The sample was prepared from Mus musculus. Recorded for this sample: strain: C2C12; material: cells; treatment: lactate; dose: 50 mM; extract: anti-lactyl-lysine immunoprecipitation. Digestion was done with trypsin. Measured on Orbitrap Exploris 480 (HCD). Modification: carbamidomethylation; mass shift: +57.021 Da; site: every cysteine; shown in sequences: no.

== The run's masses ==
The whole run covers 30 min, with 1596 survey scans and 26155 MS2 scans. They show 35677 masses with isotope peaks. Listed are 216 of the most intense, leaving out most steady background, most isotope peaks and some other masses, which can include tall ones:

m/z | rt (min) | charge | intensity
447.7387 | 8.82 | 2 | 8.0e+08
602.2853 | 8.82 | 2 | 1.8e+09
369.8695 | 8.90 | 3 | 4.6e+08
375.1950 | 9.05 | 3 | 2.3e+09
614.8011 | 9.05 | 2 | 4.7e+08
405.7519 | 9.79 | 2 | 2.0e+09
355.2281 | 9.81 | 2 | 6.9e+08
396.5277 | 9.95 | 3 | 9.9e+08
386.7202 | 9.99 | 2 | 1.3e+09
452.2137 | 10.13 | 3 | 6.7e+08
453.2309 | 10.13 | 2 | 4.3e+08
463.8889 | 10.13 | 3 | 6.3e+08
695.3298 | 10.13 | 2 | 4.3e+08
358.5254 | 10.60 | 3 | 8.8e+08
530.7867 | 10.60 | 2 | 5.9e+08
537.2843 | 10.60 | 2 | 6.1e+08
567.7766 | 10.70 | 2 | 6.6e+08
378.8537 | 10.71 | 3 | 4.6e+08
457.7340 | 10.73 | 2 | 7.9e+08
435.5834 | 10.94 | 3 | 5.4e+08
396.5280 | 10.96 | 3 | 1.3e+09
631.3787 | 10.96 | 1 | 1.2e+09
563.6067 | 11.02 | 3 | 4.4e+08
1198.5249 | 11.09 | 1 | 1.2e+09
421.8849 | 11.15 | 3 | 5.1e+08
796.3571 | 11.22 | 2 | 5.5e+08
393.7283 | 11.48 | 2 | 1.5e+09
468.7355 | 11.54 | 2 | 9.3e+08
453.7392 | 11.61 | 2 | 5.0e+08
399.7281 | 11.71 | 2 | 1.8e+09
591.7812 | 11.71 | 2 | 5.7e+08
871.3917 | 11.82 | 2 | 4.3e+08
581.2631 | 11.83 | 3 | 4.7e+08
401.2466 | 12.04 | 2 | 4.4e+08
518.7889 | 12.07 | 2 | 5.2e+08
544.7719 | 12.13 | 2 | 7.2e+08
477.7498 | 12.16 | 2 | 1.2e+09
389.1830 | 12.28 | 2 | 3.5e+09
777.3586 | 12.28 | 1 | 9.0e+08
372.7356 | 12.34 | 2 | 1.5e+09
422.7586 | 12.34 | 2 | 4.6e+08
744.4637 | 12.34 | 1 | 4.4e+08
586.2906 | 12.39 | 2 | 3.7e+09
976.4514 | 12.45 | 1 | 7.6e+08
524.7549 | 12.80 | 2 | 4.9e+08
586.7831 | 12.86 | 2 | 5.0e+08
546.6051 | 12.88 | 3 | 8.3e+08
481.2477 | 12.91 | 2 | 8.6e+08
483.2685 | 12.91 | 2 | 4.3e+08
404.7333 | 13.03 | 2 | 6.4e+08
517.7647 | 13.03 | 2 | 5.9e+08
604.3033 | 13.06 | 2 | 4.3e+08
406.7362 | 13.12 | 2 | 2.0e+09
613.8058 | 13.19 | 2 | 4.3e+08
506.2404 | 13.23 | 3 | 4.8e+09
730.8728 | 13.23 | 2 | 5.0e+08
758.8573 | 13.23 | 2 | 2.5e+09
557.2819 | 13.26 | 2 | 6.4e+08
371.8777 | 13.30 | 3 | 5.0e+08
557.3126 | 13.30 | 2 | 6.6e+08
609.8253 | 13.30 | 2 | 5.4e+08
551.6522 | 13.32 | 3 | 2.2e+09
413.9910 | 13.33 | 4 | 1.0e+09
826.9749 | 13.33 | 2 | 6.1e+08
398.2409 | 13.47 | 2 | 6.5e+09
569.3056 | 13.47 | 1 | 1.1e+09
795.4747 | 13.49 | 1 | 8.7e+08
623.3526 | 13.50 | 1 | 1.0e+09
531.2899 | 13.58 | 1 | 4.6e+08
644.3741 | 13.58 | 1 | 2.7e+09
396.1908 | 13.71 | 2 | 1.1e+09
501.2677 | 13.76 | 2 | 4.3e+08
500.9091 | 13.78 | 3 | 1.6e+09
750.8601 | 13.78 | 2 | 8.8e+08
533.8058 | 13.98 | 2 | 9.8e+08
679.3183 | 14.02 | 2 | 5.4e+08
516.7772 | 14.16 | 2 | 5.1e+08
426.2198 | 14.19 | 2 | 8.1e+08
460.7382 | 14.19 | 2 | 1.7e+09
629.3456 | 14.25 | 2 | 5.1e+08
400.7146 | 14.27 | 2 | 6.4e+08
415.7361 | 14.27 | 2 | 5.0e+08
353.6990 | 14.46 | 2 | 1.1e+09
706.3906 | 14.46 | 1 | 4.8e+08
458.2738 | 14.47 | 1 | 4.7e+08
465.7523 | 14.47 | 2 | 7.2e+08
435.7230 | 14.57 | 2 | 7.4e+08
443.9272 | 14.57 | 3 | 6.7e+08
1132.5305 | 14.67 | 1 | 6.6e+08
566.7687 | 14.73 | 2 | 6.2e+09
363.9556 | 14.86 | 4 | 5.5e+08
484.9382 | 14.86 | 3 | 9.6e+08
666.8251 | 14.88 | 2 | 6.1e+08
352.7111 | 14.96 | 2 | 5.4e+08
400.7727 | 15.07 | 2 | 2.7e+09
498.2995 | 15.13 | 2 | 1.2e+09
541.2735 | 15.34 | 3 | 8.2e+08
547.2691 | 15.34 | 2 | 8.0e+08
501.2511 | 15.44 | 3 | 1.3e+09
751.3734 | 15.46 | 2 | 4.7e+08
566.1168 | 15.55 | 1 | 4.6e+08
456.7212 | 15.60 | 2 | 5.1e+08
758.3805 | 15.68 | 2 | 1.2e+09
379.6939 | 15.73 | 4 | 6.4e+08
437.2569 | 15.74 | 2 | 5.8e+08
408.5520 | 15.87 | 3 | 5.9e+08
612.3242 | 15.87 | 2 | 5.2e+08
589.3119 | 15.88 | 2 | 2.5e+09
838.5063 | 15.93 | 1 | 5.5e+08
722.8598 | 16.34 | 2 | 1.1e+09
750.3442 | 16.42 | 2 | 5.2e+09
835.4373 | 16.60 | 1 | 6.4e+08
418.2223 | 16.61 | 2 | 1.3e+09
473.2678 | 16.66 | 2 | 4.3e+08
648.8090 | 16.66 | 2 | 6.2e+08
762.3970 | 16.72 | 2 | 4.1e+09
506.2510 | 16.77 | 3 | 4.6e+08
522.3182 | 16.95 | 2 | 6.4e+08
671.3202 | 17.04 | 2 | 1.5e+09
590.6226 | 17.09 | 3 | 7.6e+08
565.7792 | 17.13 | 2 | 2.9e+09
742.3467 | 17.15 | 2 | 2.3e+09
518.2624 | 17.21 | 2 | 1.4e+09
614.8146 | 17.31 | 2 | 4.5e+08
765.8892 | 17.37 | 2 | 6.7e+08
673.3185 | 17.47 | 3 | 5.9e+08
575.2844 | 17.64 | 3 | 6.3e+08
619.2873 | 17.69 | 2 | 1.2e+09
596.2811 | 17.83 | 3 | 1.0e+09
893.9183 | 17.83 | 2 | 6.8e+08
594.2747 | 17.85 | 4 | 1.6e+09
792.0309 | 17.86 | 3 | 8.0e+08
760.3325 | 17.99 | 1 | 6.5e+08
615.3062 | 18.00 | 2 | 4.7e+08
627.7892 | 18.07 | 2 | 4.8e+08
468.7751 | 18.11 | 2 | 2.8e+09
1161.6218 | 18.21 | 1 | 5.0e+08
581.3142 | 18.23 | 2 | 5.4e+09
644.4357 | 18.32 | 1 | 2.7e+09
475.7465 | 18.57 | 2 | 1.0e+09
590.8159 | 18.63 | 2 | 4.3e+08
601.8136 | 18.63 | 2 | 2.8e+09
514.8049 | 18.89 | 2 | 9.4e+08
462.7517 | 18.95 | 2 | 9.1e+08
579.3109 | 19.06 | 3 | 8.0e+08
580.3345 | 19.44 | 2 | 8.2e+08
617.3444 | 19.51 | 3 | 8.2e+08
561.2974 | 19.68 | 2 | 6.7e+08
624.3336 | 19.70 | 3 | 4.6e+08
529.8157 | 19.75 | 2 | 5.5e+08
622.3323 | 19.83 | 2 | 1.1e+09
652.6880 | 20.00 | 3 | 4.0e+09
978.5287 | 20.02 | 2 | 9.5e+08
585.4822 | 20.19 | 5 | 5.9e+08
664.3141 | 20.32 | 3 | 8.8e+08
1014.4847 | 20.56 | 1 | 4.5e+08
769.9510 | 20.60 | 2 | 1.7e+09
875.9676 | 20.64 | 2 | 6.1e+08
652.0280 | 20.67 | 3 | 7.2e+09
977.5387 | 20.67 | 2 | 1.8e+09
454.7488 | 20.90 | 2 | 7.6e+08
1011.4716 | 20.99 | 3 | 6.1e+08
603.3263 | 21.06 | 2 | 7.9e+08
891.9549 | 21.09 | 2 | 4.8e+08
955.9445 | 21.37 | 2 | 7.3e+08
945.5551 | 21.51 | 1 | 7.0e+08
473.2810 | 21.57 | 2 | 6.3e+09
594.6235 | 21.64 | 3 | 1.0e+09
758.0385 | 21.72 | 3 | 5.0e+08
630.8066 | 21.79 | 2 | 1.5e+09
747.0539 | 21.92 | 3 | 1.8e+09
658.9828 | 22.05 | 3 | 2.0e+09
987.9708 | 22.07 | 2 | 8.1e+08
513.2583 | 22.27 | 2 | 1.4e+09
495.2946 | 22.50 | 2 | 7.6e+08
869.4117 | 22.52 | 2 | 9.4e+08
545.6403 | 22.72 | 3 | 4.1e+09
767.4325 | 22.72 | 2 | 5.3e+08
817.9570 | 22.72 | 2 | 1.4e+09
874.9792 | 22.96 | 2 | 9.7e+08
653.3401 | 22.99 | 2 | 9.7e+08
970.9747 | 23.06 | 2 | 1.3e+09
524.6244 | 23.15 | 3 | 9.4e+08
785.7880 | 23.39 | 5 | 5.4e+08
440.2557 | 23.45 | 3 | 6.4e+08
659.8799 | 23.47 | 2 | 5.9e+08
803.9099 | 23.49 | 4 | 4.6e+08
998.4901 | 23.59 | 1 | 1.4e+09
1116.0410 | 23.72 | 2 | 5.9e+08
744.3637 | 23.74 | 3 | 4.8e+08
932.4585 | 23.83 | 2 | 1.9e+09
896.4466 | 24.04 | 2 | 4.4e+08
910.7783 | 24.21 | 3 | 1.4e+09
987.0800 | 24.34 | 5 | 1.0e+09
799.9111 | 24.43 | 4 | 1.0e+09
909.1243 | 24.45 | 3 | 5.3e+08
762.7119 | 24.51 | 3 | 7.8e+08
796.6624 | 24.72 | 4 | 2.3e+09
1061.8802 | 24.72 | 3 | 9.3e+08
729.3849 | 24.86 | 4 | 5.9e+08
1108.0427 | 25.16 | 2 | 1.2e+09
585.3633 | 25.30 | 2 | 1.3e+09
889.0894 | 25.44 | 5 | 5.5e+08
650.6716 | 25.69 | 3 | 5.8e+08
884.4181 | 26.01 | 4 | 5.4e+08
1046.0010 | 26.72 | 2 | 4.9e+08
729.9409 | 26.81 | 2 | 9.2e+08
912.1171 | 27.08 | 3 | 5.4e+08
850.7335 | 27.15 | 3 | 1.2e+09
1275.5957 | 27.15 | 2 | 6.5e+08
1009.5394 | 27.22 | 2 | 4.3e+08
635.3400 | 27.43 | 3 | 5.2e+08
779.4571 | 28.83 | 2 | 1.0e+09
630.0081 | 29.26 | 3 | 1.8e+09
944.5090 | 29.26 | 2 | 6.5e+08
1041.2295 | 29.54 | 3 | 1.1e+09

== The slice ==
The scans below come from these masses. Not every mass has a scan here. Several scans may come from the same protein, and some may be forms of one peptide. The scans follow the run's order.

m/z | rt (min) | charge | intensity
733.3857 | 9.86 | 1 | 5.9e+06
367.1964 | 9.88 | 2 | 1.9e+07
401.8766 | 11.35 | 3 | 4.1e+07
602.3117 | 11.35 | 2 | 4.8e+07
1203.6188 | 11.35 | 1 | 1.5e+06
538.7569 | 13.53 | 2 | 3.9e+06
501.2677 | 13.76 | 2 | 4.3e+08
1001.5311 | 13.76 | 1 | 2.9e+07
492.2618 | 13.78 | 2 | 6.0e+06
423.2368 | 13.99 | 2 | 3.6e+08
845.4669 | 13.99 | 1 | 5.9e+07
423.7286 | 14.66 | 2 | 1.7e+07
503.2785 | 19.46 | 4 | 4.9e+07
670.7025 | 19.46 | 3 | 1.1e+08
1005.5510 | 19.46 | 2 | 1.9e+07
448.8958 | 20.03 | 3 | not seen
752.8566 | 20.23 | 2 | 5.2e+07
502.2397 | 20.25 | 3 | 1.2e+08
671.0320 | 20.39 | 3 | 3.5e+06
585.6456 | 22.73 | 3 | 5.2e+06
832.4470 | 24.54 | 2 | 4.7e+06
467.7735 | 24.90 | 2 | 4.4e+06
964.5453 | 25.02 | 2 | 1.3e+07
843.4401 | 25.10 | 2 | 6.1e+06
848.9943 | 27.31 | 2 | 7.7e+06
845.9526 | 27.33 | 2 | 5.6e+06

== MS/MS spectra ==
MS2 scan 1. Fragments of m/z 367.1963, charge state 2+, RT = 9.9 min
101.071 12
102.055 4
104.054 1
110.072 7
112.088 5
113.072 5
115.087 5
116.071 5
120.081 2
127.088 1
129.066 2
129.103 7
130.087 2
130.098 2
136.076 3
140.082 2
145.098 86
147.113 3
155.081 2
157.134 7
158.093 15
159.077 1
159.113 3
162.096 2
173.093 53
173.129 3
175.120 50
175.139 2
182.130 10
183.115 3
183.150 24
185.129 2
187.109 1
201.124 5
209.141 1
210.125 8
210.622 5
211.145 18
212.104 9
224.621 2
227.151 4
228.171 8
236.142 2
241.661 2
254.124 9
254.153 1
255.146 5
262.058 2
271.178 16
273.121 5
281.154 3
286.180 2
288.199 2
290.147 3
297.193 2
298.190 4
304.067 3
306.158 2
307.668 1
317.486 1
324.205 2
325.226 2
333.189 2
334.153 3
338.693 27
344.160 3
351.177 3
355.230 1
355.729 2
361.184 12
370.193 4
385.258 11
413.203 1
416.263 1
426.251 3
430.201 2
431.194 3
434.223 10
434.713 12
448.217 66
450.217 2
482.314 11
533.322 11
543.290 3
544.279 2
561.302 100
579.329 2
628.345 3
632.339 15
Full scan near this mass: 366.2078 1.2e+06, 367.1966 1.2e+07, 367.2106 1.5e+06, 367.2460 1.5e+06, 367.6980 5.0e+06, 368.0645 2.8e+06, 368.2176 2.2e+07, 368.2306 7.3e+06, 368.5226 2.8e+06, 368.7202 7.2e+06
Fragment annotation: 175.120 [y1+] | 290.147 [y2+] | 361.184 [y3+] | 448.217 [y4+] | 561.302 [y5+] | 281.154 [y5++] | 632.339 [y6+] | 173.093 [b2+] | 286.180 [b3+] | 158.093 [y1-NH3+] | 273.121 [y2-NH3+] | 344.160 [y3-NH3+] | 431.194 [y4-NH3+] | 543.290 [y5-H2O+] | 544.279 [y5-NH3+] | 307.668 [y6-H2O++] | 155.081 [b2-H2O+] | 145.098 [a2+] | 157.134 [internal-AL-CO] | 159.077 [internal-SA] | 173.129 [internal-LS-CO] | 183.115 [internal-LS-H2O] | 185.129 [internal-AL] | 201.124 [internal-LS] | 112.088 [immonium R-NH3]
Candidate: TALSADR
Match probability: 99%

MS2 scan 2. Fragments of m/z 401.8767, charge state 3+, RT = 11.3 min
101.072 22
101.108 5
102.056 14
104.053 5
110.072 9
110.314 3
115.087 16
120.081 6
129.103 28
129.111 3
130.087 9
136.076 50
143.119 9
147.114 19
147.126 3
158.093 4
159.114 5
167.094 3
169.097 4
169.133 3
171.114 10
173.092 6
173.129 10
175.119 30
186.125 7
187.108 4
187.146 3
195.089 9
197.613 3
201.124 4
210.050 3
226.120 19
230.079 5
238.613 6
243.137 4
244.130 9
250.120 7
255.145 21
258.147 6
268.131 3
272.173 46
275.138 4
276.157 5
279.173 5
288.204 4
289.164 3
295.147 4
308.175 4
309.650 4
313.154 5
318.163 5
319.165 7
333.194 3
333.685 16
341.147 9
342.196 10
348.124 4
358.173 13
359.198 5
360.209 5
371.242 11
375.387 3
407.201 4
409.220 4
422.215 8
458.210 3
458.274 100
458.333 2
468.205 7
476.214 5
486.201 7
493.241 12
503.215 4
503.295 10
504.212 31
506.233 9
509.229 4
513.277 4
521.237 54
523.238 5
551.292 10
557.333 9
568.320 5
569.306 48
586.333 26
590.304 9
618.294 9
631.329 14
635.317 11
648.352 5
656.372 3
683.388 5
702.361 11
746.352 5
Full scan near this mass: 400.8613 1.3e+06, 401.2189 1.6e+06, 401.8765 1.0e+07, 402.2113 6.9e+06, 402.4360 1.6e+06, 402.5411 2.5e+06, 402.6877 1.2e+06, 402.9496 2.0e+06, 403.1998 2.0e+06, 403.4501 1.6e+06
Fragment annotation: 175.119 [y1+] | 272.173 [y2+] | 371.242 [y3+] | 186.125 [y3++] | 458.274 [y4+] | 586.333 [y5+] | 683.388 [y6+] | 342.196 [y6++] | 244.130 [b2+] | 358.173 [b3+] | 521.237 [b4+] | 618.294 [b5+] | 309.650 [b5++] | 746.352 [b6+] | 158.093 [y1-NH3+] | 255.145 [y2-NH3+] | 568.320 [y5-H2O+] | 569.306 [y5-NH3+] | 333.194 [y6-H2O++] | 333.685 [y6-NH3++] | 226.120 [b2-H2O+] | 341.147 [b3-NH3+] | 504.212 [b4-NH3+] | 458.210 [b8-NH3++] | 101.108 [a1+] | 493.241 [a4+] | 159.114 [internal-SV-CO] | 169.097 [internal-SV-H2O] | 187.108 [internal-SV] | 230.079 [internal-DN] | 313.154 [internal-PQS] | 476.214 [internal-YPQS] | 101.072 [immonium Q] | 136.076 [immonium Y]
Candidate: KDNYPQSVPR
Match probability: 99%

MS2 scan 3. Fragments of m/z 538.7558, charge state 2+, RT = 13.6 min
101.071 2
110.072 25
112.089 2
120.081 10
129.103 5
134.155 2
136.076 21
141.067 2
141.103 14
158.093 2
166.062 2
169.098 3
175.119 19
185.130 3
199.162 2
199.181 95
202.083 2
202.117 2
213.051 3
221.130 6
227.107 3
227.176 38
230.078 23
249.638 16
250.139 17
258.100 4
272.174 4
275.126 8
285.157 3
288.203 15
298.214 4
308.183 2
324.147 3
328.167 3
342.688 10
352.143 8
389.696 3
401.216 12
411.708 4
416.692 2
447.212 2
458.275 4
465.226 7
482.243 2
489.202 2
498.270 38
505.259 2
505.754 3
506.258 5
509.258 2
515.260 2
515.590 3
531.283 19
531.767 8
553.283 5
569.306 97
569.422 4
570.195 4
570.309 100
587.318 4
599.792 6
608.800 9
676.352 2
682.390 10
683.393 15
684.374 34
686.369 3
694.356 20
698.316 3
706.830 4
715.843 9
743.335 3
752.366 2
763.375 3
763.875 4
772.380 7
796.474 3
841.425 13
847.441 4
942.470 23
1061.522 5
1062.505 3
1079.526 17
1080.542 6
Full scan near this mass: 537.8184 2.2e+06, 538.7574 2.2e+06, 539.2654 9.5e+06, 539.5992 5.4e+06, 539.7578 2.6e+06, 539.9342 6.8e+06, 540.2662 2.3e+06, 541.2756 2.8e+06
Against scan 2, the neutral mass is about 127.11 Da lighter. Shared peaks include that scan's y1+, y2+ and y4+.
Fragment annotation: 175.119 [y1+] | 272.174 [y2+] | 458.275 [y4+] | 587.318 [y5+] | 684.374 [y6+] | 342.688 [y6++] | 847.441 [y7+] | 230.078 [b2+] | 158.093 [y1-NH3+] | 221.130 [y4-NH3++] | 569.306 [y5-H2O+] | 285.157 [y5-H2O++] | 213.051 [b2-NH3+] | 202.083 [a2+] | 136.076 [immonium Y]
Candidate: DNYPQ(+0.98)SVPR
Match probability: 99%

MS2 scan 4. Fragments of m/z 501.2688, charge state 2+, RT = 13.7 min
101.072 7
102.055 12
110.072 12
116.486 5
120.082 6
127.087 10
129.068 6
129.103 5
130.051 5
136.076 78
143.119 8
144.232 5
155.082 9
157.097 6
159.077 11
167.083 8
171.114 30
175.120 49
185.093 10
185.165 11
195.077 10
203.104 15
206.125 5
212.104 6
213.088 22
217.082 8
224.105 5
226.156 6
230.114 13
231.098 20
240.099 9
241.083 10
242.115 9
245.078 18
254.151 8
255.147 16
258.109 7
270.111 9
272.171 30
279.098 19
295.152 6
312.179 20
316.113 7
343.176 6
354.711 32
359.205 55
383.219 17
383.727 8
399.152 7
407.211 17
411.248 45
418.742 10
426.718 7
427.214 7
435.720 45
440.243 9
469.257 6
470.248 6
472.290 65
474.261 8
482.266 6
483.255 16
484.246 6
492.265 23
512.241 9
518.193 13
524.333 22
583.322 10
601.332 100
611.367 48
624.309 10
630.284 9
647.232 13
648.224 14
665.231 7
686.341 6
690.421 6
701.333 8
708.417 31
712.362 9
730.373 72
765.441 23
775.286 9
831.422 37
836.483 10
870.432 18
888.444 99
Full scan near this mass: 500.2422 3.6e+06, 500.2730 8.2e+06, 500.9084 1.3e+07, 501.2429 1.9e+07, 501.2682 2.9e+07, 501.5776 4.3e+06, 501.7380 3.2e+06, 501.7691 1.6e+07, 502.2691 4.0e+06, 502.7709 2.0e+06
Fragment annotation: 175.120 [y1+] | 272.171 [y2+] | 359.205 [y3+] | 472.290 [y4+] | 601.332 [y5+] | 831.422 [y7+] | 888.444 [y8+] | 171.114 [b2+] | 255.147 [y2-NH3+] | 583.322 [y5-H2O+] | 407.211 [y7-H2O++] | 870.432 [y8-H2O+] | 435.720 [y8-H2O++] | 254.151 [b3-H2O+] | 512.241 [b5-H2O+] | 143.119 [a2+] | 492.265 [prec-H2O++] | 157.097 [internal-SP-CO] | 159.077 [internal-GT] | 167.083 [internal-SP-H2O] | 185.093 [internal-SP] | 203.104 [internal-TE-CO] | 213.088 [internal-TE-H2O] | 231.098 [internal-TE] | 102.055 [immonium E]
Candidate: LGTEEISPR
Match probability: 99%
Probably co-isolated: QEYDEAGPSIVHR (3+), giving 258.109 [b2+] | 312.179 [y2+] | 411.248 [y3+] | 524.333 [y4+] | 611.367 [y5+] | 708.417 [y6+] | 765.441 [y7+]

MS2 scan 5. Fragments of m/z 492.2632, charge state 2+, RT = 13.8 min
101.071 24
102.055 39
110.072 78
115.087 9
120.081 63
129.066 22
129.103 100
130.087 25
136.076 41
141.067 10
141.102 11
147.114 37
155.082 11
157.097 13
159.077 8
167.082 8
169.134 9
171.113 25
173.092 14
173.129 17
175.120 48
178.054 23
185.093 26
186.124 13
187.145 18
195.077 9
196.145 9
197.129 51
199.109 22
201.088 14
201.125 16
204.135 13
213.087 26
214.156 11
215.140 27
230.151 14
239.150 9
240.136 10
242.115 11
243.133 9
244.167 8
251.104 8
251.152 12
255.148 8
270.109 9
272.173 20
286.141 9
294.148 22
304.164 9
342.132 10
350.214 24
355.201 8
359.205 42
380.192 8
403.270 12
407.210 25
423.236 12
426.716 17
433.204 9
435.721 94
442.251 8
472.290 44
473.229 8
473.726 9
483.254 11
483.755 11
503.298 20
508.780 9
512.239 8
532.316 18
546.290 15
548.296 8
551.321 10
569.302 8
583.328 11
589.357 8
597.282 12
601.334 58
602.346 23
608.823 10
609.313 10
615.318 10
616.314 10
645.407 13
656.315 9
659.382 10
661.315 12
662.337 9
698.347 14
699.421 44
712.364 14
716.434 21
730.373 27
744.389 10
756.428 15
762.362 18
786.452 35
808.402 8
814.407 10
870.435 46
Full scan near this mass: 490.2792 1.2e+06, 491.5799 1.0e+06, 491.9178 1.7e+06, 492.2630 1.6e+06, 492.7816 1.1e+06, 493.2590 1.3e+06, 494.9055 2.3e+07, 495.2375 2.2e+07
Against scan 4, this peptide measures about 18.01 Da lighter. Shared peaks include that scan's b2+, y1+, y2+, y3+, y4+ and y5+. Shifted by that mass: that scan's y8+ to 870.435.
Fragment annotation: 175.120 [y1+] | 272.173 [y2+] | 359.205 [y3+] | 472.290 [y4+] | 601.334 [y5+] | 730.373 [y6+] | 407.210 [y7++] | 870.435 [y8+] | 435.721 [y8++] | 171.113 [b2+] | 512.239 [b5+] | 255.148 [y2-NH3+] | 583.328 [y5-H2O+] | 426.716 [y8-H2O++] | 483.254 [prec-H2O++] | 483.755 [prec-NH3++] | 270.109 [internal-GT(-18.01)E] | 342.132 [internal-T(-18.01)EE] | 102.055 [immonium E]
Candidate: LGT(-18.01)EEISPR
Match probability: 50%
Close rivals: LGTE(-18.01)EISPR [40%]
The peaks do not settle the modification site.

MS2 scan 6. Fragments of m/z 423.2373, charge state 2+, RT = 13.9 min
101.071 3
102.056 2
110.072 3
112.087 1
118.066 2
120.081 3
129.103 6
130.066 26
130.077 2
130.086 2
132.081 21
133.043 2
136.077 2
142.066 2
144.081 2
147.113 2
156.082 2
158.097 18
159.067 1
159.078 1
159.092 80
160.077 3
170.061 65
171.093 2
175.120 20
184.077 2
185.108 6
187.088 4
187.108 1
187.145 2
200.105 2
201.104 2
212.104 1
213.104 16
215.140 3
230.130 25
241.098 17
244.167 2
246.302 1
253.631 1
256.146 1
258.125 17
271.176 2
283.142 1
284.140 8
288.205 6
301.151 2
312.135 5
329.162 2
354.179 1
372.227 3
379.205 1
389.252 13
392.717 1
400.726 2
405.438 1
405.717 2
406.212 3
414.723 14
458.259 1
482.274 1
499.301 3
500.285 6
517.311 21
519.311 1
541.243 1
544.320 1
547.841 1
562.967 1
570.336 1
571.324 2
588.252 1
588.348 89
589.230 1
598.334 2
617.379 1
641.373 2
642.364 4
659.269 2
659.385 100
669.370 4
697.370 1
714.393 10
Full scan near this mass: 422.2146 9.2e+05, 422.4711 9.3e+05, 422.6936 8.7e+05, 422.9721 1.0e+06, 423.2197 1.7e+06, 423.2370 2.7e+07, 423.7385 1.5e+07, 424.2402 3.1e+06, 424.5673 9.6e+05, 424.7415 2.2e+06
Fragment annotation: 175.120 [y1+] | 288.205 [y2+] | 389.252 [y3+] | 517.311 [y4+] | 588.348 [y5+] | 659.385 [y6+] | 258.125 [b2+] | 329.162 [b3+] | 271.176 [y2-NH3+] | 372.227 [y3-NH3+] | 499.301 [y4-H2O+] | 500.285 [y4-NH3+] | 570.336 [y5-H2O+] | 571.324 [y5-NH3+] | 641.373 [y6-H2O+] | 642.364 [y6-NH3+] | 541.243 [b5-NH3+] | 230.130 [a2+] | 414.723 [prec-NH3++] | 187.145 [internal-TI-CO] | 200.105 [internal-AQ] | 215.140 [internal-TI] | 283.142 [internal-AQT-H2O] | 301.151 [internal-AQT] | 101.071 [immonium Q] | 112.087 [immonium R-NH3] | 159.092 [immonium W]
Candidate: WAAQTIR
Match probability: 99%

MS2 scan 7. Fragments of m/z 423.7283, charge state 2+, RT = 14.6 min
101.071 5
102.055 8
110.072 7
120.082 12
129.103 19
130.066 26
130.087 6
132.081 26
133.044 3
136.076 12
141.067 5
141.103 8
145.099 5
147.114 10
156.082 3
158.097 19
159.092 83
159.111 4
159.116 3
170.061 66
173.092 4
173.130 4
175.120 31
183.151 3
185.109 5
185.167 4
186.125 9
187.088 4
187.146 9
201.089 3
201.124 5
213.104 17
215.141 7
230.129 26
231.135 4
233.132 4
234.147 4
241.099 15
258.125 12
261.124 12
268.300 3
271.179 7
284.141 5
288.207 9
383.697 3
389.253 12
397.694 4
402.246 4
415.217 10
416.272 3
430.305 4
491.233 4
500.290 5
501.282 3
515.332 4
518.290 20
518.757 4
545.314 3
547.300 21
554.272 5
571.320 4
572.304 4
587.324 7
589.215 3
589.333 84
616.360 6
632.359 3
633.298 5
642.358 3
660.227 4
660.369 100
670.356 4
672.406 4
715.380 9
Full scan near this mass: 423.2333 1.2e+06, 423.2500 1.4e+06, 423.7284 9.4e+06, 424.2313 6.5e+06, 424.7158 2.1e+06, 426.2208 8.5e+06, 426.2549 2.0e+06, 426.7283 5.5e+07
Against scan 6, the neutral mass is about 0.98 Da heavier. Shared peaks include scan 6's b2+, y1+, y2+ and y3+. Shifted by that mass: scan 6's y4+ to 518.290, y5+ to 589.333, y6+ to 660.369.
Fragment annotation: 175.120 [y1+] | 288.207 [y2+] | 389.253 [y3+] | 518.290 [y4+] | 589.333 [y5+] | 660.369 [y6+] | 258.125 [b2+] | 271.179 [y2-NH3+] | 500.290 [y4-H2O+] | 571.320 [y5-H2O+] | 572.304 [y5-NH3+] | 642.358 [y6-H2O+] | 230.129 [a2+] | 415.217 [prec-NH3++] | 173.092 [internal-AQ(+0.98)-CO] | 187.146 [internal-TI-CO] | 201.089 [internal-AQ(+0.98)] | 215.141 [internal-TI] | 159.092 [immonium W] | 231.135 [a2+ isotope]
Candidate: WAAQ(+0.98)TIR
Match probability: 99%

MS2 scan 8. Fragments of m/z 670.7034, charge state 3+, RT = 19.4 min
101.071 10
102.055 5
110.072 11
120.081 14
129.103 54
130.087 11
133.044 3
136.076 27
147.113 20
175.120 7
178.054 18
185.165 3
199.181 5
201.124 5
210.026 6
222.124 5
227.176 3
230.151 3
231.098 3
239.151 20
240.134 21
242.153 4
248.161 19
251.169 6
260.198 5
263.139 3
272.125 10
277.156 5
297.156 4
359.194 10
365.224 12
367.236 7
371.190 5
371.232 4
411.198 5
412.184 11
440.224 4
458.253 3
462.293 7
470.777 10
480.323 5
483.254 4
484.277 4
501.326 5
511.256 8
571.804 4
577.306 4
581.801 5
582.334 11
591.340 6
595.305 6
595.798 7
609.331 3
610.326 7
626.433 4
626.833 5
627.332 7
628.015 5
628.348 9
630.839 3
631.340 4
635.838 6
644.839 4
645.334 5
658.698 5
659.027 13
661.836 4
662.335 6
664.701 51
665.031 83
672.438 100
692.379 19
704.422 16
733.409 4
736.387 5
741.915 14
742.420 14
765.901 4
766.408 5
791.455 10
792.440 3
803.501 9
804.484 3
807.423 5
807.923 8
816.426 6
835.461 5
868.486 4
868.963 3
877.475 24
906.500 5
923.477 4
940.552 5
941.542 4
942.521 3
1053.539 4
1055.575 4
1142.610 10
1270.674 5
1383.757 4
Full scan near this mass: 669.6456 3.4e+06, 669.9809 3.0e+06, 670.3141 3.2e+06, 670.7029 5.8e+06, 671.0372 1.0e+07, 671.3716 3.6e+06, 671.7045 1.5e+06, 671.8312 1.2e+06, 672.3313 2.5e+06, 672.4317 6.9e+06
Fragment annotation: 147.113 [y1+] | 248.161 [y2+] | 462.293 [y4+] | 591.340 [y5+] | 704.422 [y6+] | 803.501 [y7+] | 940.552 [y8+] | 470.777 [y8++] | 1055.575 [y9+] | 1142.610 [y10+] | 571.804 [y10++] | 1270.674 [y11+] | 635.838 [y11++] | 1383.757 [y12+] | 692.379 [y12++] | 741.915 [y13++] | 791.455 [y14++] | 877.475 [y16++] | 628.015 [y17+++] | 868.486 [b8+] | 129.103 [y1-H2O+] | 130.087 [y1-NH3+] | 230.151 [y2-H2O+] | 626.833 [y11-H2O++] | 627.332 [y11-NH3++] | 733.409 [y13-NH3++] | 868.963 [y16-NH3++] | 239.151 [b2-H2O+] | 240.134 [b2-NH3+] | 120.081 [b2-H2O++] | 297.156 [b3-NH3+] | 411.198 [b4-H2O+] | 412.184 [b4-NH3+] | 511.256 [b5-NH3+] | 609.331 [b6-H2O+] | 610.326 [b6-NH3+] | 1053.539 [b10-NH3+] | 595.305 [b11-H2O++] | 595.798 [b11-NH3++] | 644.839 [b12-H2O++] | 645.334 [b12-NH3++] | 765.901 [b14-H2O++] | 816.426 [b15-H2O++] | 101.071 [a1+] | 664.701 [prec-H2O+++] | 665.031 [prec-NH3+++] | 231.098 [internal-ET] | 242.153 [internal-LQ] | 272.125 [internal-GDV] | 102.055 [immonium E] | 110.072 [immonium H] | 628.348 [y17+++ isotope] | 742.420 [y13++ isotope] | 766.408 [b14-H2O++ isotope]
Candidate: QKGDVVLQSDHVIETLTK
Match probability: 99%

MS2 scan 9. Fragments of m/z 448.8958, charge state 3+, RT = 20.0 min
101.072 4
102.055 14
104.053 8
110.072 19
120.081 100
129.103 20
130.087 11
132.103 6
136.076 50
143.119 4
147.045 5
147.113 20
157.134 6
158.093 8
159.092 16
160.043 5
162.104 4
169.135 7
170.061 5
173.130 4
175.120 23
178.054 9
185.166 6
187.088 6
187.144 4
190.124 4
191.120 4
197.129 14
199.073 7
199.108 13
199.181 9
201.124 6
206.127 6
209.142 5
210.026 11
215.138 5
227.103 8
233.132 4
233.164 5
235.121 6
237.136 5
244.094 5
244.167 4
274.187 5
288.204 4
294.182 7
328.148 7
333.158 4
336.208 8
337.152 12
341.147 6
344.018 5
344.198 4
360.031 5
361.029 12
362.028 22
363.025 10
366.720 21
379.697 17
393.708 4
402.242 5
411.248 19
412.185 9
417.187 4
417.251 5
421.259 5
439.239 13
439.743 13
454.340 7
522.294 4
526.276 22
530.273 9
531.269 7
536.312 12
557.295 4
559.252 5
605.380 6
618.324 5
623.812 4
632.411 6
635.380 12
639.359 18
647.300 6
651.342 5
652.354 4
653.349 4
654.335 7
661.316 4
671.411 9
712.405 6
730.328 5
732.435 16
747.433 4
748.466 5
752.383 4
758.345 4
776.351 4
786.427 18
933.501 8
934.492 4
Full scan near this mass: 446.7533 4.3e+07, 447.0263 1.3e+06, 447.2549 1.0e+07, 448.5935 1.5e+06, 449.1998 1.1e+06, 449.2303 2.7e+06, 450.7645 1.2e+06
Fragment annotation: 175.120 [y1+] | 274.187 [y2+] | 411.248 [y3+] | 206.127 [y3++] | 526.276 [y4+] | 639.359 [y5+] | 786.427 [y6+] | 933.501 [y7+] | 227.103 [b2+] | 341.147 [b3+] | 412.185 [b4+] | 559.252 [b5+] | 158.093 [y1-NH3+] | 199.108 [a2+] | 333.158 [internal-NAF] | 102.055 [immonium E] | 110.072 [immonium H] | 120.081 [immonium F]
Candidate: PENAFFLDHVR
Match probability: 99%

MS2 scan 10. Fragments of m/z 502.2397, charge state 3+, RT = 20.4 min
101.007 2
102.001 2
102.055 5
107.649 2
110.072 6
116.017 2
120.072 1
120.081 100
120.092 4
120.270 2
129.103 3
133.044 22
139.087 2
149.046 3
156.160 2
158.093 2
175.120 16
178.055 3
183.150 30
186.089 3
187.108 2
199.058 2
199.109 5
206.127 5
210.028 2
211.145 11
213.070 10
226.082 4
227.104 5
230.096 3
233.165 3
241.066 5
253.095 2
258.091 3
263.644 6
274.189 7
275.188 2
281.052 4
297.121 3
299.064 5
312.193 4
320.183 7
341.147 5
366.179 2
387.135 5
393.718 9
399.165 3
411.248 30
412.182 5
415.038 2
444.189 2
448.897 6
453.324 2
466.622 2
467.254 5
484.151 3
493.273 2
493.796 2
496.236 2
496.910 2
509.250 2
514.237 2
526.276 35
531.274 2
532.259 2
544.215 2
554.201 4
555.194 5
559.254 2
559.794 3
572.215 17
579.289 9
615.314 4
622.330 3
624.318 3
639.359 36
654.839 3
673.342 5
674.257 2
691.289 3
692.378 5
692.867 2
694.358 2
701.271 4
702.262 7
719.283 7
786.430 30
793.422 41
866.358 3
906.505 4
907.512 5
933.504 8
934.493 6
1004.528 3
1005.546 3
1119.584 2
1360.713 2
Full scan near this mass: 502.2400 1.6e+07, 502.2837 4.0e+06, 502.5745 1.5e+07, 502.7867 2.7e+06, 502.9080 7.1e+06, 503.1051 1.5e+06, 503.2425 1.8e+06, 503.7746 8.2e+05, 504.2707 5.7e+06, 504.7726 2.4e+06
Compared with scan 9, the neutral mass is about 160.03 Da heavier. The peaks in common include scan 9's y1+, y2+, y3+, y3++, y4+, y5+, y6+ and y7+. Shifted by that mass: scan 9's b2+ to 387.135 (b3+ here), b4+ to 572.215 (b5+ here), b5+ to 719.283 (b6+ here).
Fragment annotation: 175.120 [y1+] | 274.189 [y2+] | 411.248 [y3+] | 206.127 [y3++] | 526.276 [y4+] | 263.644 [y4++] | 639.359 [y5+] | 320.183 [y5++] | 786.430 [y6+] | 393.718 [y6++] | 933.504 [y7+] | 467.254 [y7++] | 1004.528 [y8+] | 559.794 [y9++] | 624.318 [y10++] | 448.897 [y11+++] | 258.091 [b2+] | 387.135 [b3+] | 572.215 [b5+] | 719.283 [b6+] | 866.358 [b7+] | 158.093 [y1-NH3+] | 509.250 [y4-NH3+] | 622.330 [y5-NH3+] | 615.314 [y10-H2O++] | 484.151 [b4-NH3+] | 554.201 [b5-H2O+] | 555.194 [b5-NH3+] | 701.271 [b6-H2O+] | 702.262 [b6-NH3+] | 133.044 [a1+] | 230.096 [a2+] | 691.289 [a6+] | 496.236 [prec-H2O+++] | 186.089 [internal-NA] | 199.109 [internal-PE-CO] | 227.104 [internal-PE] | 253.095 [internal-DH] | 341.147 [internal-PEN] | 366.179 [internal-LDH] | 412.182 [internal-PENA] | 559.254 [internal-PENAF] | 102.055 [immonium E] | 110.072 [immonium H] | 120.081 [immonium F]
Candidate: CPENAFFLDHVR
Match probability: 99%

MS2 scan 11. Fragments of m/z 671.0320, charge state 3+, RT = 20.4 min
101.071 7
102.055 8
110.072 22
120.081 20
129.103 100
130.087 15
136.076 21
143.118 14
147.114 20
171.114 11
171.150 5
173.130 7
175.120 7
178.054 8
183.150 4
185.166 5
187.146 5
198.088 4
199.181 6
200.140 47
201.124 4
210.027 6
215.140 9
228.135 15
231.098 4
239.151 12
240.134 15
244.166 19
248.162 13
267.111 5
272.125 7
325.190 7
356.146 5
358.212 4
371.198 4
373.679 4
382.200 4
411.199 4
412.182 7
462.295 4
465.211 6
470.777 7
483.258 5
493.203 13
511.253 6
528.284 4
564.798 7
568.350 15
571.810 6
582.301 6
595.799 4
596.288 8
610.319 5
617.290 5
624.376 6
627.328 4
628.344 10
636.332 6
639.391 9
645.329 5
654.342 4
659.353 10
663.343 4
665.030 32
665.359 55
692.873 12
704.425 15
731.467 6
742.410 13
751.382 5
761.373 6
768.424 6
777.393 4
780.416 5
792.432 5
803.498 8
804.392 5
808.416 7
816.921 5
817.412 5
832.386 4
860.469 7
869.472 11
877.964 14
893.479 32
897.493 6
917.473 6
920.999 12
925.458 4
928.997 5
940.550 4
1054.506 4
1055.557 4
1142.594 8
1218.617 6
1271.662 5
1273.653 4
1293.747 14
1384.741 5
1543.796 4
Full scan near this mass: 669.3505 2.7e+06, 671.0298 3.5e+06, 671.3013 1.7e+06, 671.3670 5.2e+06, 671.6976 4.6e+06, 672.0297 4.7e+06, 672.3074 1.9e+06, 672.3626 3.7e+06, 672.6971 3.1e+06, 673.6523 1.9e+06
Relative to scan 8, this peptide measures about 0.99 Da heavier. The peaks in common include scan 8's y2+, y4+, y6+, y7+, y8+, y8++, y10+ and y10++. Moved by the same mass, divided by the ion's charge: that scan's b8+ to 869.472, y11+ to 1271.662, y11++ to 636.332, y12+ to 1384.741, y12++ to 692.873.
Fragment annotation: 147.114 [y1+] | 248.162 [y2+] | 462.295 [y4+] | 704.425 [y6+] | 803.498 [y7+] | 940.550 [y8+] | 470.777 [y8++] | 1142.594 [y10+] | 571.810 [y10++] | 1271.662 [y11+] | 636.332 [y11++] | 1384.741 [y12+] | 692.873 [y12++] | 742.410 [y13++] | 877.964 [y16++] | 628.344 [y17+++] | 528.284 [b5+] | 869.472 [b8+] | 654.342 [b12++] | 129.103 [y1-H2O+] | 130.087 [y1-NH3+] | 627.328 [y11-H2O++] | 239.151 [b2-H2O+] | 240.134 [b2-NH3+] | 120.081 [b2-H2O++] | 411.199 [b4-H2O+] | 412.182 [b4-NH3+] | 511.253 [b5-NH3+] | 610.319 [b6-NH3+] | 1054.506 [b10-NH3+] | 595.799 [b11-H2O++] | 596.288 [b11-NH3++] | 645.329 [b12-H2O++] | 816.921 [b15-H2O++] | 817.412 [b15-NH3++] | 101.071 [a1+] | 665.030 [prec-H2O+++] | 665.359 [prec-NH3+++] | 272.125 [internal-GDV] | 371.198 [internal-GDVV] | 102.055 [immonium E] | 110.072 [immonium H]
Candidate: QKGDVVLQ(+0.98)SDHVIETLTK
Match probability: 99%

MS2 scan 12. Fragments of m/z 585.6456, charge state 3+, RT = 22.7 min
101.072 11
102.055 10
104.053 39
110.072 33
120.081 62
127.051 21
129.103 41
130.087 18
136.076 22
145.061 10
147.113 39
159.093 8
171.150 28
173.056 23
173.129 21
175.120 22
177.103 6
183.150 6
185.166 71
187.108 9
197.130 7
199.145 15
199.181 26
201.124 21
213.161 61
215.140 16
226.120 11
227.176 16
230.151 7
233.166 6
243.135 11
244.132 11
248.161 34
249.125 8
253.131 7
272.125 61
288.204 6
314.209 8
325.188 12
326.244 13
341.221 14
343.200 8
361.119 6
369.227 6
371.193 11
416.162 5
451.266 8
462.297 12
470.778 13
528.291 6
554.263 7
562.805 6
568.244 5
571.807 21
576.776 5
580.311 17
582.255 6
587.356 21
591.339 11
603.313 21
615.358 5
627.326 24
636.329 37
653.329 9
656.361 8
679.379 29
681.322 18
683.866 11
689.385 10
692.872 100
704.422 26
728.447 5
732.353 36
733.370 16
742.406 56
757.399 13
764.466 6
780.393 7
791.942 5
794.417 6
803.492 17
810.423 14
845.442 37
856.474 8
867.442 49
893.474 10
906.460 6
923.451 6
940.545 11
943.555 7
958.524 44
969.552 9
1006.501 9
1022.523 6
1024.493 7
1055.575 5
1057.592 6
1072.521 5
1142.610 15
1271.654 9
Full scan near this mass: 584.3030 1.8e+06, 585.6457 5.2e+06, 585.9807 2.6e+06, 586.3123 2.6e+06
Compared with scan 11, the neutral mass is about 256.16 Da lighter. The peaks in common include that scan's y8+, y8++, y10+, y10++, y11+, y11++, y12++ and y13++. Moved by the same mass: that scan's b5+ to 272.125 (b3+ here).
Fragment annotation: 147.113 [y1+] | 248.161 [y2+] | 462.297 [y4+] | 591.339 [y5+] | 704.422 [y6+] | 803.492 [y7+] | 940.545 [y8+] | 470.778 [y8++] | 1055.575 [y9+] | 528.291 [y9++] | 1142.610 [y10+] | 571.807 [y10++] | 1271.654 [y11+] | 636.329 [y11++] | 692.872 [y12++] | 742.406 [y13++] | 791.942 [y14++] | 173.056 [b2+] | 272.125 [b3+] | 371.193 [b4+] | 129.103 [y1-H2O+] | 130.087 [y1-NH3+] | 230.151 [y2-H2O+] | 562.805 [y10-H2O++] | 627.326 [y11-H2O++] | 683.866 [y12-H2O++] | 145.061 [a2+] | 244.132 [a3+] | 343.200 [a4+] | 102.055 [immonium E] | 110.072 [immonium H]
Candidate: GDVVLQ(+0.98)SDHVIETLTK
Match probability: 99%

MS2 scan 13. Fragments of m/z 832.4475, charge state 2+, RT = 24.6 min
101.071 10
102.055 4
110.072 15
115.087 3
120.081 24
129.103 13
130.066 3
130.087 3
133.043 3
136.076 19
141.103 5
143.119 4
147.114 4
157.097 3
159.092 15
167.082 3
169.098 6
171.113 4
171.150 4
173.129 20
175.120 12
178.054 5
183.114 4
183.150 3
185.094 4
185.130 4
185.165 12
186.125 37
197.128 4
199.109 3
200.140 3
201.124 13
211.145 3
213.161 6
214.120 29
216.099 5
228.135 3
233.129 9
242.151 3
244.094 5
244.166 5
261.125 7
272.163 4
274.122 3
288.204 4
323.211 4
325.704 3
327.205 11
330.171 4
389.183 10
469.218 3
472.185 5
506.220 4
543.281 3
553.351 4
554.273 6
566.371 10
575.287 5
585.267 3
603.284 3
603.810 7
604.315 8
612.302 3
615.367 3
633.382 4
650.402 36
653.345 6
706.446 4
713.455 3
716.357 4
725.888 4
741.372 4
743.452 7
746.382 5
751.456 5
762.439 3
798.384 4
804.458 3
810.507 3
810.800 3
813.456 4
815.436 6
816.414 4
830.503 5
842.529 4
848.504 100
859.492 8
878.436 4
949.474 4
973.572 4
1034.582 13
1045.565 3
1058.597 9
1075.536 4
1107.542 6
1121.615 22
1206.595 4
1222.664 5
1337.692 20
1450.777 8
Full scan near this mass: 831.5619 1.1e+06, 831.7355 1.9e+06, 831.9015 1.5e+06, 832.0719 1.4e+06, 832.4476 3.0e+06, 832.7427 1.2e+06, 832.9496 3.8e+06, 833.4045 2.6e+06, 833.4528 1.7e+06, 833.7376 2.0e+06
Fragment annotation: 175.120 [y1+] | 288.204 [y2+] | 553.351 [y5+] | 650.402 [y6+] | 751.456 [y7+] | 848.504 [y8+] | 1034.582 [y9+] | 1121.615 [y10+] | 1222.664 [y11+] | 1337.692 [y12+] | 1450.777 [y13+] | 725.888 [y13++] | 214.120 [b2+] | 327.205 [b3+] | 543.281 [b5+] | 612.302 [b6-H2O+] | 798.384 [b7-H2O+] | 186.125 [a2+] | 141.103 [internal-PA-CO] | 169.098 [internal-PA] | 171.113 [internal-PT-CO] | 185.130 [internal-AL] | 185.165 [internal-VL-CO] | 199.109 [internal-PT] | 213.161 [internal-VL] | 274.122 [internal-SW] | 159.092 [immonium W]
Candidate: NVLDTSWPTPPPALR
Match probability: 99%

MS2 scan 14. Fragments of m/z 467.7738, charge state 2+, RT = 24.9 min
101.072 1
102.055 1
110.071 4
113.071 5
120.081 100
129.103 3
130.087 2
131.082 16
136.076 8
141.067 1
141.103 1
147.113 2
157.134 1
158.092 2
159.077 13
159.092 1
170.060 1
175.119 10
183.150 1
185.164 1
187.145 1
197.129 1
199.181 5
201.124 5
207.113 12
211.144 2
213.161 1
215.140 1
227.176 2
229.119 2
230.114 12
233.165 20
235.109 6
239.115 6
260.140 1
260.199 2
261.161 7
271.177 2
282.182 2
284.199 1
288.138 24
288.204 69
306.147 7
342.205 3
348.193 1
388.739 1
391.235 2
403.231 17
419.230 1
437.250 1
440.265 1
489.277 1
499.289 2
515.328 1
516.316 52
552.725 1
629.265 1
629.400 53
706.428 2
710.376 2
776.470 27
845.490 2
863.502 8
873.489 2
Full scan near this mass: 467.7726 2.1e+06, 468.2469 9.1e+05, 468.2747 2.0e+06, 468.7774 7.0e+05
Fragment annotation: 175.119 [y1+] | 288.204 [y2+] | 403.231 [y3+] | 516.316 [y4+] | 629.400 [y5+] | 776.470 [y6+] | 388.739 [y6++] | 863.502 [y7+] | 159.077 [b2+] | 306.147 [b3+] | 419.230 [b4+] | 158.092 [y1-NH3+] | 271.177 [y2-NH3+] | 499.289 [y4-NH3+] | 845.490 [y7-H2O+] | 141.067 [b2-H2O+] | 288.138 [b3-H2O+] | 131.082 [a2+] | 391.235 [a4+] | 199.181 [internal-LL-CO] | 201.124 [internal-LN(+0.98)-CO] | 207.113 [internal-SF-CO] | 227.176 [internal-LL] | 229.119 [internal-LN(+0.98)] | 233.165 [internal-FL-CO] | 235.109 [internal-SF] | 261.161 [internal-FL] | 342.205 [internal-LLN(+0.98)] | 348.193 [internal-SFL] | 120.081 [immonium F]
Candidate: ASFLLN(+0.98)LR
Match probability: 99%

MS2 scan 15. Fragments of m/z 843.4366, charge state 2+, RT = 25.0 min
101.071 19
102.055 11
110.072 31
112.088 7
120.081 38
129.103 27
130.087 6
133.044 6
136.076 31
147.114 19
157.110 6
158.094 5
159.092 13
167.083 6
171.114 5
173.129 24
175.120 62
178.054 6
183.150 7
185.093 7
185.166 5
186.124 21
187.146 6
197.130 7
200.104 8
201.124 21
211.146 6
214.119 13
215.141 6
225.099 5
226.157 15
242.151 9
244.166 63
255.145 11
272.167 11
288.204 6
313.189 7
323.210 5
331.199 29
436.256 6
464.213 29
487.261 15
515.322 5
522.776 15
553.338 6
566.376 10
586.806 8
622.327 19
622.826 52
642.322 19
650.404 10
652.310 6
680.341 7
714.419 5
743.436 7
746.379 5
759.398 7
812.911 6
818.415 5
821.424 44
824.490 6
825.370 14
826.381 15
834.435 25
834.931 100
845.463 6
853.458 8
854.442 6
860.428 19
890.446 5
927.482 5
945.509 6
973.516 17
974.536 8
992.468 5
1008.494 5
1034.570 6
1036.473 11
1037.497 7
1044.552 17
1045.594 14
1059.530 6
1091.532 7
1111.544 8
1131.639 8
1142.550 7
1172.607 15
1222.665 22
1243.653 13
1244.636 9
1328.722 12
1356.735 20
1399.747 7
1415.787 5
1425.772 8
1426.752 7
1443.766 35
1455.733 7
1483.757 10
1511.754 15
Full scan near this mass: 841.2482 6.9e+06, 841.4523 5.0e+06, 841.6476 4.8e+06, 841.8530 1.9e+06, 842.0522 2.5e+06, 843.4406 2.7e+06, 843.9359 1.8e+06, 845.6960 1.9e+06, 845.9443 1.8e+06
Against scan 13, the neutral mass is about 21.98 Da heavier. Shared peaks include scan 13's b2+, y1+, y2+, y6+ and y11+.
Fragment annotation: 175.120 [y1+] | 288.204 [y2+] | 650.404 [y6+] | 1222.665 [y11+] | 680.341 [y12++] | 214.119 [b2+] | 464.213 [b4+] | 1036.473 [b9+] | 1511.754 [b14+] | 157.110 [y1-H2O+] | 158.094 [y1-NH3+] | 1455.733 [y13-NH3+] | 186.124 [a2+] | 1483.757 [a14+] | 834.435 [prec-H2O++] | 834.931 [prec-NH3++] | 112.088 [immonium R-NH3] | 159.092 [immonium W]
Candidate: NVLDTSWPTPPPALR, carrying a sodium ion in place of a proton (+21.982 Da) at an undetermined site
Match probability: 90%

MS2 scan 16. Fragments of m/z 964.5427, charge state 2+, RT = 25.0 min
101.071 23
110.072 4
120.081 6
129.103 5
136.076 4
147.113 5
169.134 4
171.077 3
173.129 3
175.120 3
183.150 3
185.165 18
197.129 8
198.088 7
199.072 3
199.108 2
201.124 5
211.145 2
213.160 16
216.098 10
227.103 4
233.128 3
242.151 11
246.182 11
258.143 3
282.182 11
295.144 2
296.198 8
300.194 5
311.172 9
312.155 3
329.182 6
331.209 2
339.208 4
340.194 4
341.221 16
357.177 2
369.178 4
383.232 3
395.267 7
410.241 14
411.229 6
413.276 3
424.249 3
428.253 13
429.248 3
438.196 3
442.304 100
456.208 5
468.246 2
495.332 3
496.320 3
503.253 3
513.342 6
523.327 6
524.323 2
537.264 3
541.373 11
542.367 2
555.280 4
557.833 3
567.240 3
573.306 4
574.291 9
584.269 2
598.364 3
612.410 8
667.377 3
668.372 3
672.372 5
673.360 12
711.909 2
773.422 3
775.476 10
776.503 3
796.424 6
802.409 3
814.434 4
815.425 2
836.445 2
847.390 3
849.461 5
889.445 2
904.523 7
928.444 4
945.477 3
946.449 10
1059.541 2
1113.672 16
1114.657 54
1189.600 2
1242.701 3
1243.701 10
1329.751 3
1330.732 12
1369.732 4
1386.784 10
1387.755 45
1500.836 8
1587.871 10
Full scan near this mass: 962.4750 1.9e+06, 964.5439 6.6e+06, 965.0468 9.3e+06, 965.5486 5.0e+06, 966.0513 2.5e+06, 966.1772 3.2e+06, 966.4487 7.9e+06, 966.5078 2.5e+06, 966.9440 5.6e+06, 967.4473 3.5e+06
Fragment annotation: 147.113 [y1+] | 246.182 [y2+] | 442.304 [y4+] | 541.373 [y5+] | 612.410 [y6+] | 775.476 [y7+] | 904.523 [y8+] | 1114.657 [y10+] | 557.833 [y10++] | 1243.701 [y11+] | 1330.732 [y12+] | 1387.755 [y13+] | 1500.836 [y14+] | 1587.871 [y15+] | 213.160 [b2+] | 341.221 [b3+] | 428.253 [b4+] | 598.364 [b6+] | 814.434 [b8+] | 129.103 [y1-H2O+] | 1369.732 [y13-H2O+] | 849.461 [y16-H2O++] | 410.241 [b4-H2O+] | 411.229 [b4-NH3+] | 523.327 [b5-H2O+] | 667.377 [b7-H2O+] | 668.372 [b7-NH3+] | 796.424 [b8-H2O+] | 185.165 [a2+] | 169.134 [internal-VP-CO] | 173.129 [internal-SL-CO] | 183.150 [internal-PI-CO] | 197.129 [internal-VP] | 198.088 [internal-QS-H2O] | 199.108 [internal-EP-CO] | 201.124 [internal-SL] | 211.145 [internal-PI] | 216.098 [internal-QS] | 227.103 [internal-EP] | 242.151 [internal-LQ] | 296.198 [internal-VPV] | 311.172 [internal-LQS-H2O] | 329.182 [internal-LQS] | 395.267 [internal-VPVV] | 503.253 [internal-PIQ(+0.98)Y] | 574.291 [internal-PIQ(+0.98)YA] | 673.360 [internal-PIQ(+0.98)YAV] | 101.071 [immonium Q] | 136.076 [immonium Y]
Candidate: VLQSLGSEPIQ(+0.98)YAVPVVK
Match probability: 99%

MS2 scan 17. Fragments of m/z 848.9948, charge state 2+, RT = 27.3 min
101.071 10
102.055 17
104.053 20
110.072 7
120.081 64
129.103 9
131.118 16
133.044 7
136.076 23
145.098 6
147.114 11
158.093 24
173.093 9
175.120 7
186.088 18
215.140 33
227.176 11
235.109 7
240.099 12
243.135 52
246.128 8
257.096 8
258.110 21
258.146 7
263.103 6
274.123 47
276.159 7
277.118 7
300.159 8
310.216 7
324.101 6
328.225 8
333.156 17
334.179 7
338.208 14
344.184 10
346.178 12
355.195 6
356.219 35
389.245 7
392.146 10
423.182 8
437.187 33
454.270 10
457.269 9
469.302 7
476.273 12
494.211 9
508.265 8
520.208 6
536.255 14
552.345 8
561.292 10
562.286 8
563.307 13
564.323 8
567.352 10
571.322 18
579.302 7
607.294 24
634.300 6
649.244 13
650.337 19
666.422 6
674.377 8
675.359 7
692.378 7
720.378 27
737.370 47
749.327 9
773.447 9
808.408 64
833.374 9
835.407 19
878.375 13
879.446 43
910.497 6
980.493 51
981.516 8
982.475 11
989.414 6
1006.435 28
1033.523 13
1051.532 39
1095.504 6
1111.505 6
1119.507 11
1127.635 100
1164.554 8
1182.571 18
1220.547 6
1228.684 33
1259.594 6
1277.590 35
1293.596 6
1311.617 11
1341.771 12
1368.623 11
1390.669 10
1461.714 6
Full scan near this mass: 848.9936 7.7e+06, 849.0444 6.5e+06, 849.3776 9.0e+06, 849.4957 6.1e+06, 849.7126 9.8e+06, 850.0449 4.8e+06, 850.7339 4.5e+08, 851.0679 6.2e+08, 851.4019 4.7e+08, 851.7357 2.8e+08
Fragment annotation: 147.114 [y1+] | 561.292 [y5+] | 674.377 [y6+] | 773.447 [y7+] | 1127.635 [y11+] | 564.323 [y11++] | 1228.684 [y12+] | 1341.771 [y13+] | 243.135 [b2+] | 356.219 [b3+] | 469.302 [b4+] | 129.103 [y1-H2O+] | 338.208 [b3-H2O+] | 552.345 [b5-H2O+] | 102.055 [a1+] | 215.140 [a2+] | 328.225 [a3+] | 258.146 [internal-SAV] | 454.270 [internal-PSAVV] | 567.352 [internal-PSAVVI]
Candidate: Q(+0.98)LLLTPSAVVIVEDAK
Match probability: 99%

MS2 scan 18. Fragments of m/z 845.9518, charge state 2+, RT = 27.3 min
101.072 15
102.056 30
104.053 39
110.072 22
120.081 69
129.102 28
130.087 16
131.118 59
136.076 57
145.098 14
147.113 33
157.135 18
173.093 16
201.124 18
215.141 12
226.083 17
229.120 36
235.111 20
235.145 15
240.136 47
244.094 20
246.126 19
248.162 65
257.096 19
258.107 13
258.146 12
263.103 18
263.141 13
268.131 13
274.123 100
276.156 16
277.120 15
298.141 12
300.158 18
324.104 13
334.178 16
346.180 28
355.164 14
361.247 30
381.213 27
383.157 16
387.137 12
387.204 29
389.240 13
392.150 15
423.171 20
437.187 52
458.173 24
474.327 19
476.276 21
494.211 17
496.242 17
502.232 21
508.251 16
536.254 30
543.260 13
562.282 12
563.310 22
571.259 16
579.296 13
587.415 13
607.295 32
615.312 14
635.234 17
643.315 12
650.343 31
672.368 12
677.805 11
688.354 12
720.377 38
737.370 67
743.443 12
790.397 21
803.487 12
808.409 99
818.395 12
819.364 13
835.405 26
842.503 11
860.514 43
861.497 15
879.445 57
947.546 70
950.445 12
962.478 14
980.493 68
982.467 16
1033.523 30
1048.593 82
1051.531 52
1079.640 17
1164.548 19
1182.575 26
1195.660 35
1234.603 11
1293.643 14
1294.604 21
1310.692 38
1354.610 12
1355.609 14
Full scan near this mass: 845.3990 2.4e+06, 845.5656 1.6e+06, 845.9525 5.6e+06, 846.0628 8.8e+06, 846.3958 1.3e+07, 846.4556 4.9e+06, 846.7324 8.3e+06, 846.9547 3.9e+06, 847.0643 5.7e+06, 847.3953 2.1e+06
Fragment annotation: 147.113 [y1+] | 248.162 [y2+] | 361.247 [y3+] | 474.327 [y4+] | 587.415 [y5+] | 803.487 [y7+] | 860.514 [y8+] | 947.546 [y9+] | 1048.593 [y10+] | 1195.660 [y11+] | 1310.692 [y12+] | 268.131 [b3+] | 381.213 [b4+] | 496.242 [b5+] | 643.315 [b6+] | 129.102 [y1-H2O+] | 130.087 [y1-NH3+] | 842.503 [y8-H2O+] | 240.136 [a3+] | 615.312 [a6+] | 102.056 [immonium E] | 120.081 [immonium F]
Candidate: D(-18.01)GIIDFTSGSELLITK
Match probability: 85%
Close rivals: something else [15%]

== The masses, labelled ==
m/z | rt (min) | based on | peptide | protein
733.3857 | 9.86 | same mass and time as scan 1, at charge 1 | TALSADR | Myo1c (or a close relative)
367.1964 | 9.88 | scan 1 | TALSADR | Myo1c (or a close relative)
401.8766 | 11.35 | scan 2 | KDNYPQSVPR | Myo1c
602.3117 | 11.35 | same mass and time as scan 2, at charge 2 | KDNYPQSVPR | Myo1c
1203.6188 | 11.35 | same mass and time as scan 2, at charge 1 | KDNYPQSVPR | Myo1c
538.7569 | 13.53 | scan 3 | DNYPQ(+0.98)SVPR | Myo1c
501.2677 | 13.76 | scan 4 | LGTEEISPR | Myo1c
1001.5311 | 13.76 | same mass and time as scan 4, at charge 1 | LGTEEISPR | Myo1c
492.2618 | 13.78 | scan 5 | LGT(-18.01)EEISPR (site uncertain) | Myo1c
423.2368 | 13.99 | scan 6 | WAAQTIR | Myo1c
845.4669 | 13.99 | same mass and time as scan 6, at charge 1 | WAAQTIR | Myo1c
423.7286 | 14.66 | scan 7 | WAAQ(+0.98)TIR | Myo1c
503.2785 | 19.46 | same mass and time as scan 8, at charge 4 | QKGDVVLQSDHVIETLTK | Myo1c
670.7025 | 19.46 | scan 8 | QKGDVVLQSDHVIETLTK | Myo1c
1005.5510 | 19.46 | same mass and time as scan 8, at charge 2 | QKGDVVLQSDHVIETLTK | Myo1c
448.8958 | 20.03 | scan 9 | PENAFFLDHVR | Myo1c
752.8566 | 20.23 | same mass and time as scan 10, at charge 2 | CPENAFFLDHVR | Myo1c
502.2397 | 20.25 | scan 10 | CPENAFFLDHVR | Myo1c
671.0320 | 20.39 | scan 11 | QKGDVVLQ(+0.98)SDHVIETLTK | Myo1c
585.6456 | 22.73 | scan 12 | GDVVLQ(+0.98)SDHVIETLTK | Myo1c
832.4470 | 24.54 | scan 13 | NVLDTSWPTPPPALR | Myo1c
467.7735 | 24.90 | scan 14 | ASFLLN(+0.98)LR | Myo1c
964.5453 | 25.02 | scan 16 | VLQSLGSEPIQ(+0.98)YAVPVVK | Myo1c
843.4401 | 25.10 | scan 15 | NVLDTSWPTPPPALR, carrying a sodium ion in place of a proton (+21.982 Da) at an undetermined site | Myo1c
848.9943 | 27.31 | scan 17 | Q(+0.98)LLLTPSAVVIVEDAK | Myo1c
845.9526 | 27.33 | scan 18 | D(-18.01)GIIDFTSGSELLITK | Myo1c

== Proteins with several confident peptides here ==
- Scans 1, 2, 3, 4, 5, 6, 7, 8, 9, 10, 11, 12, 13, 14, 15, 16, 17 and 18: 14 peptides of Unconventional myosin-Ic (Myo1c, Q9WTI7). These scans cover residues 782-788, 802-821, 827-841, 885-894, 901-927, 939-954, 988-1012 and 1032-1047 of its 1063 residues. 1 of the peptides could also come from a close relative.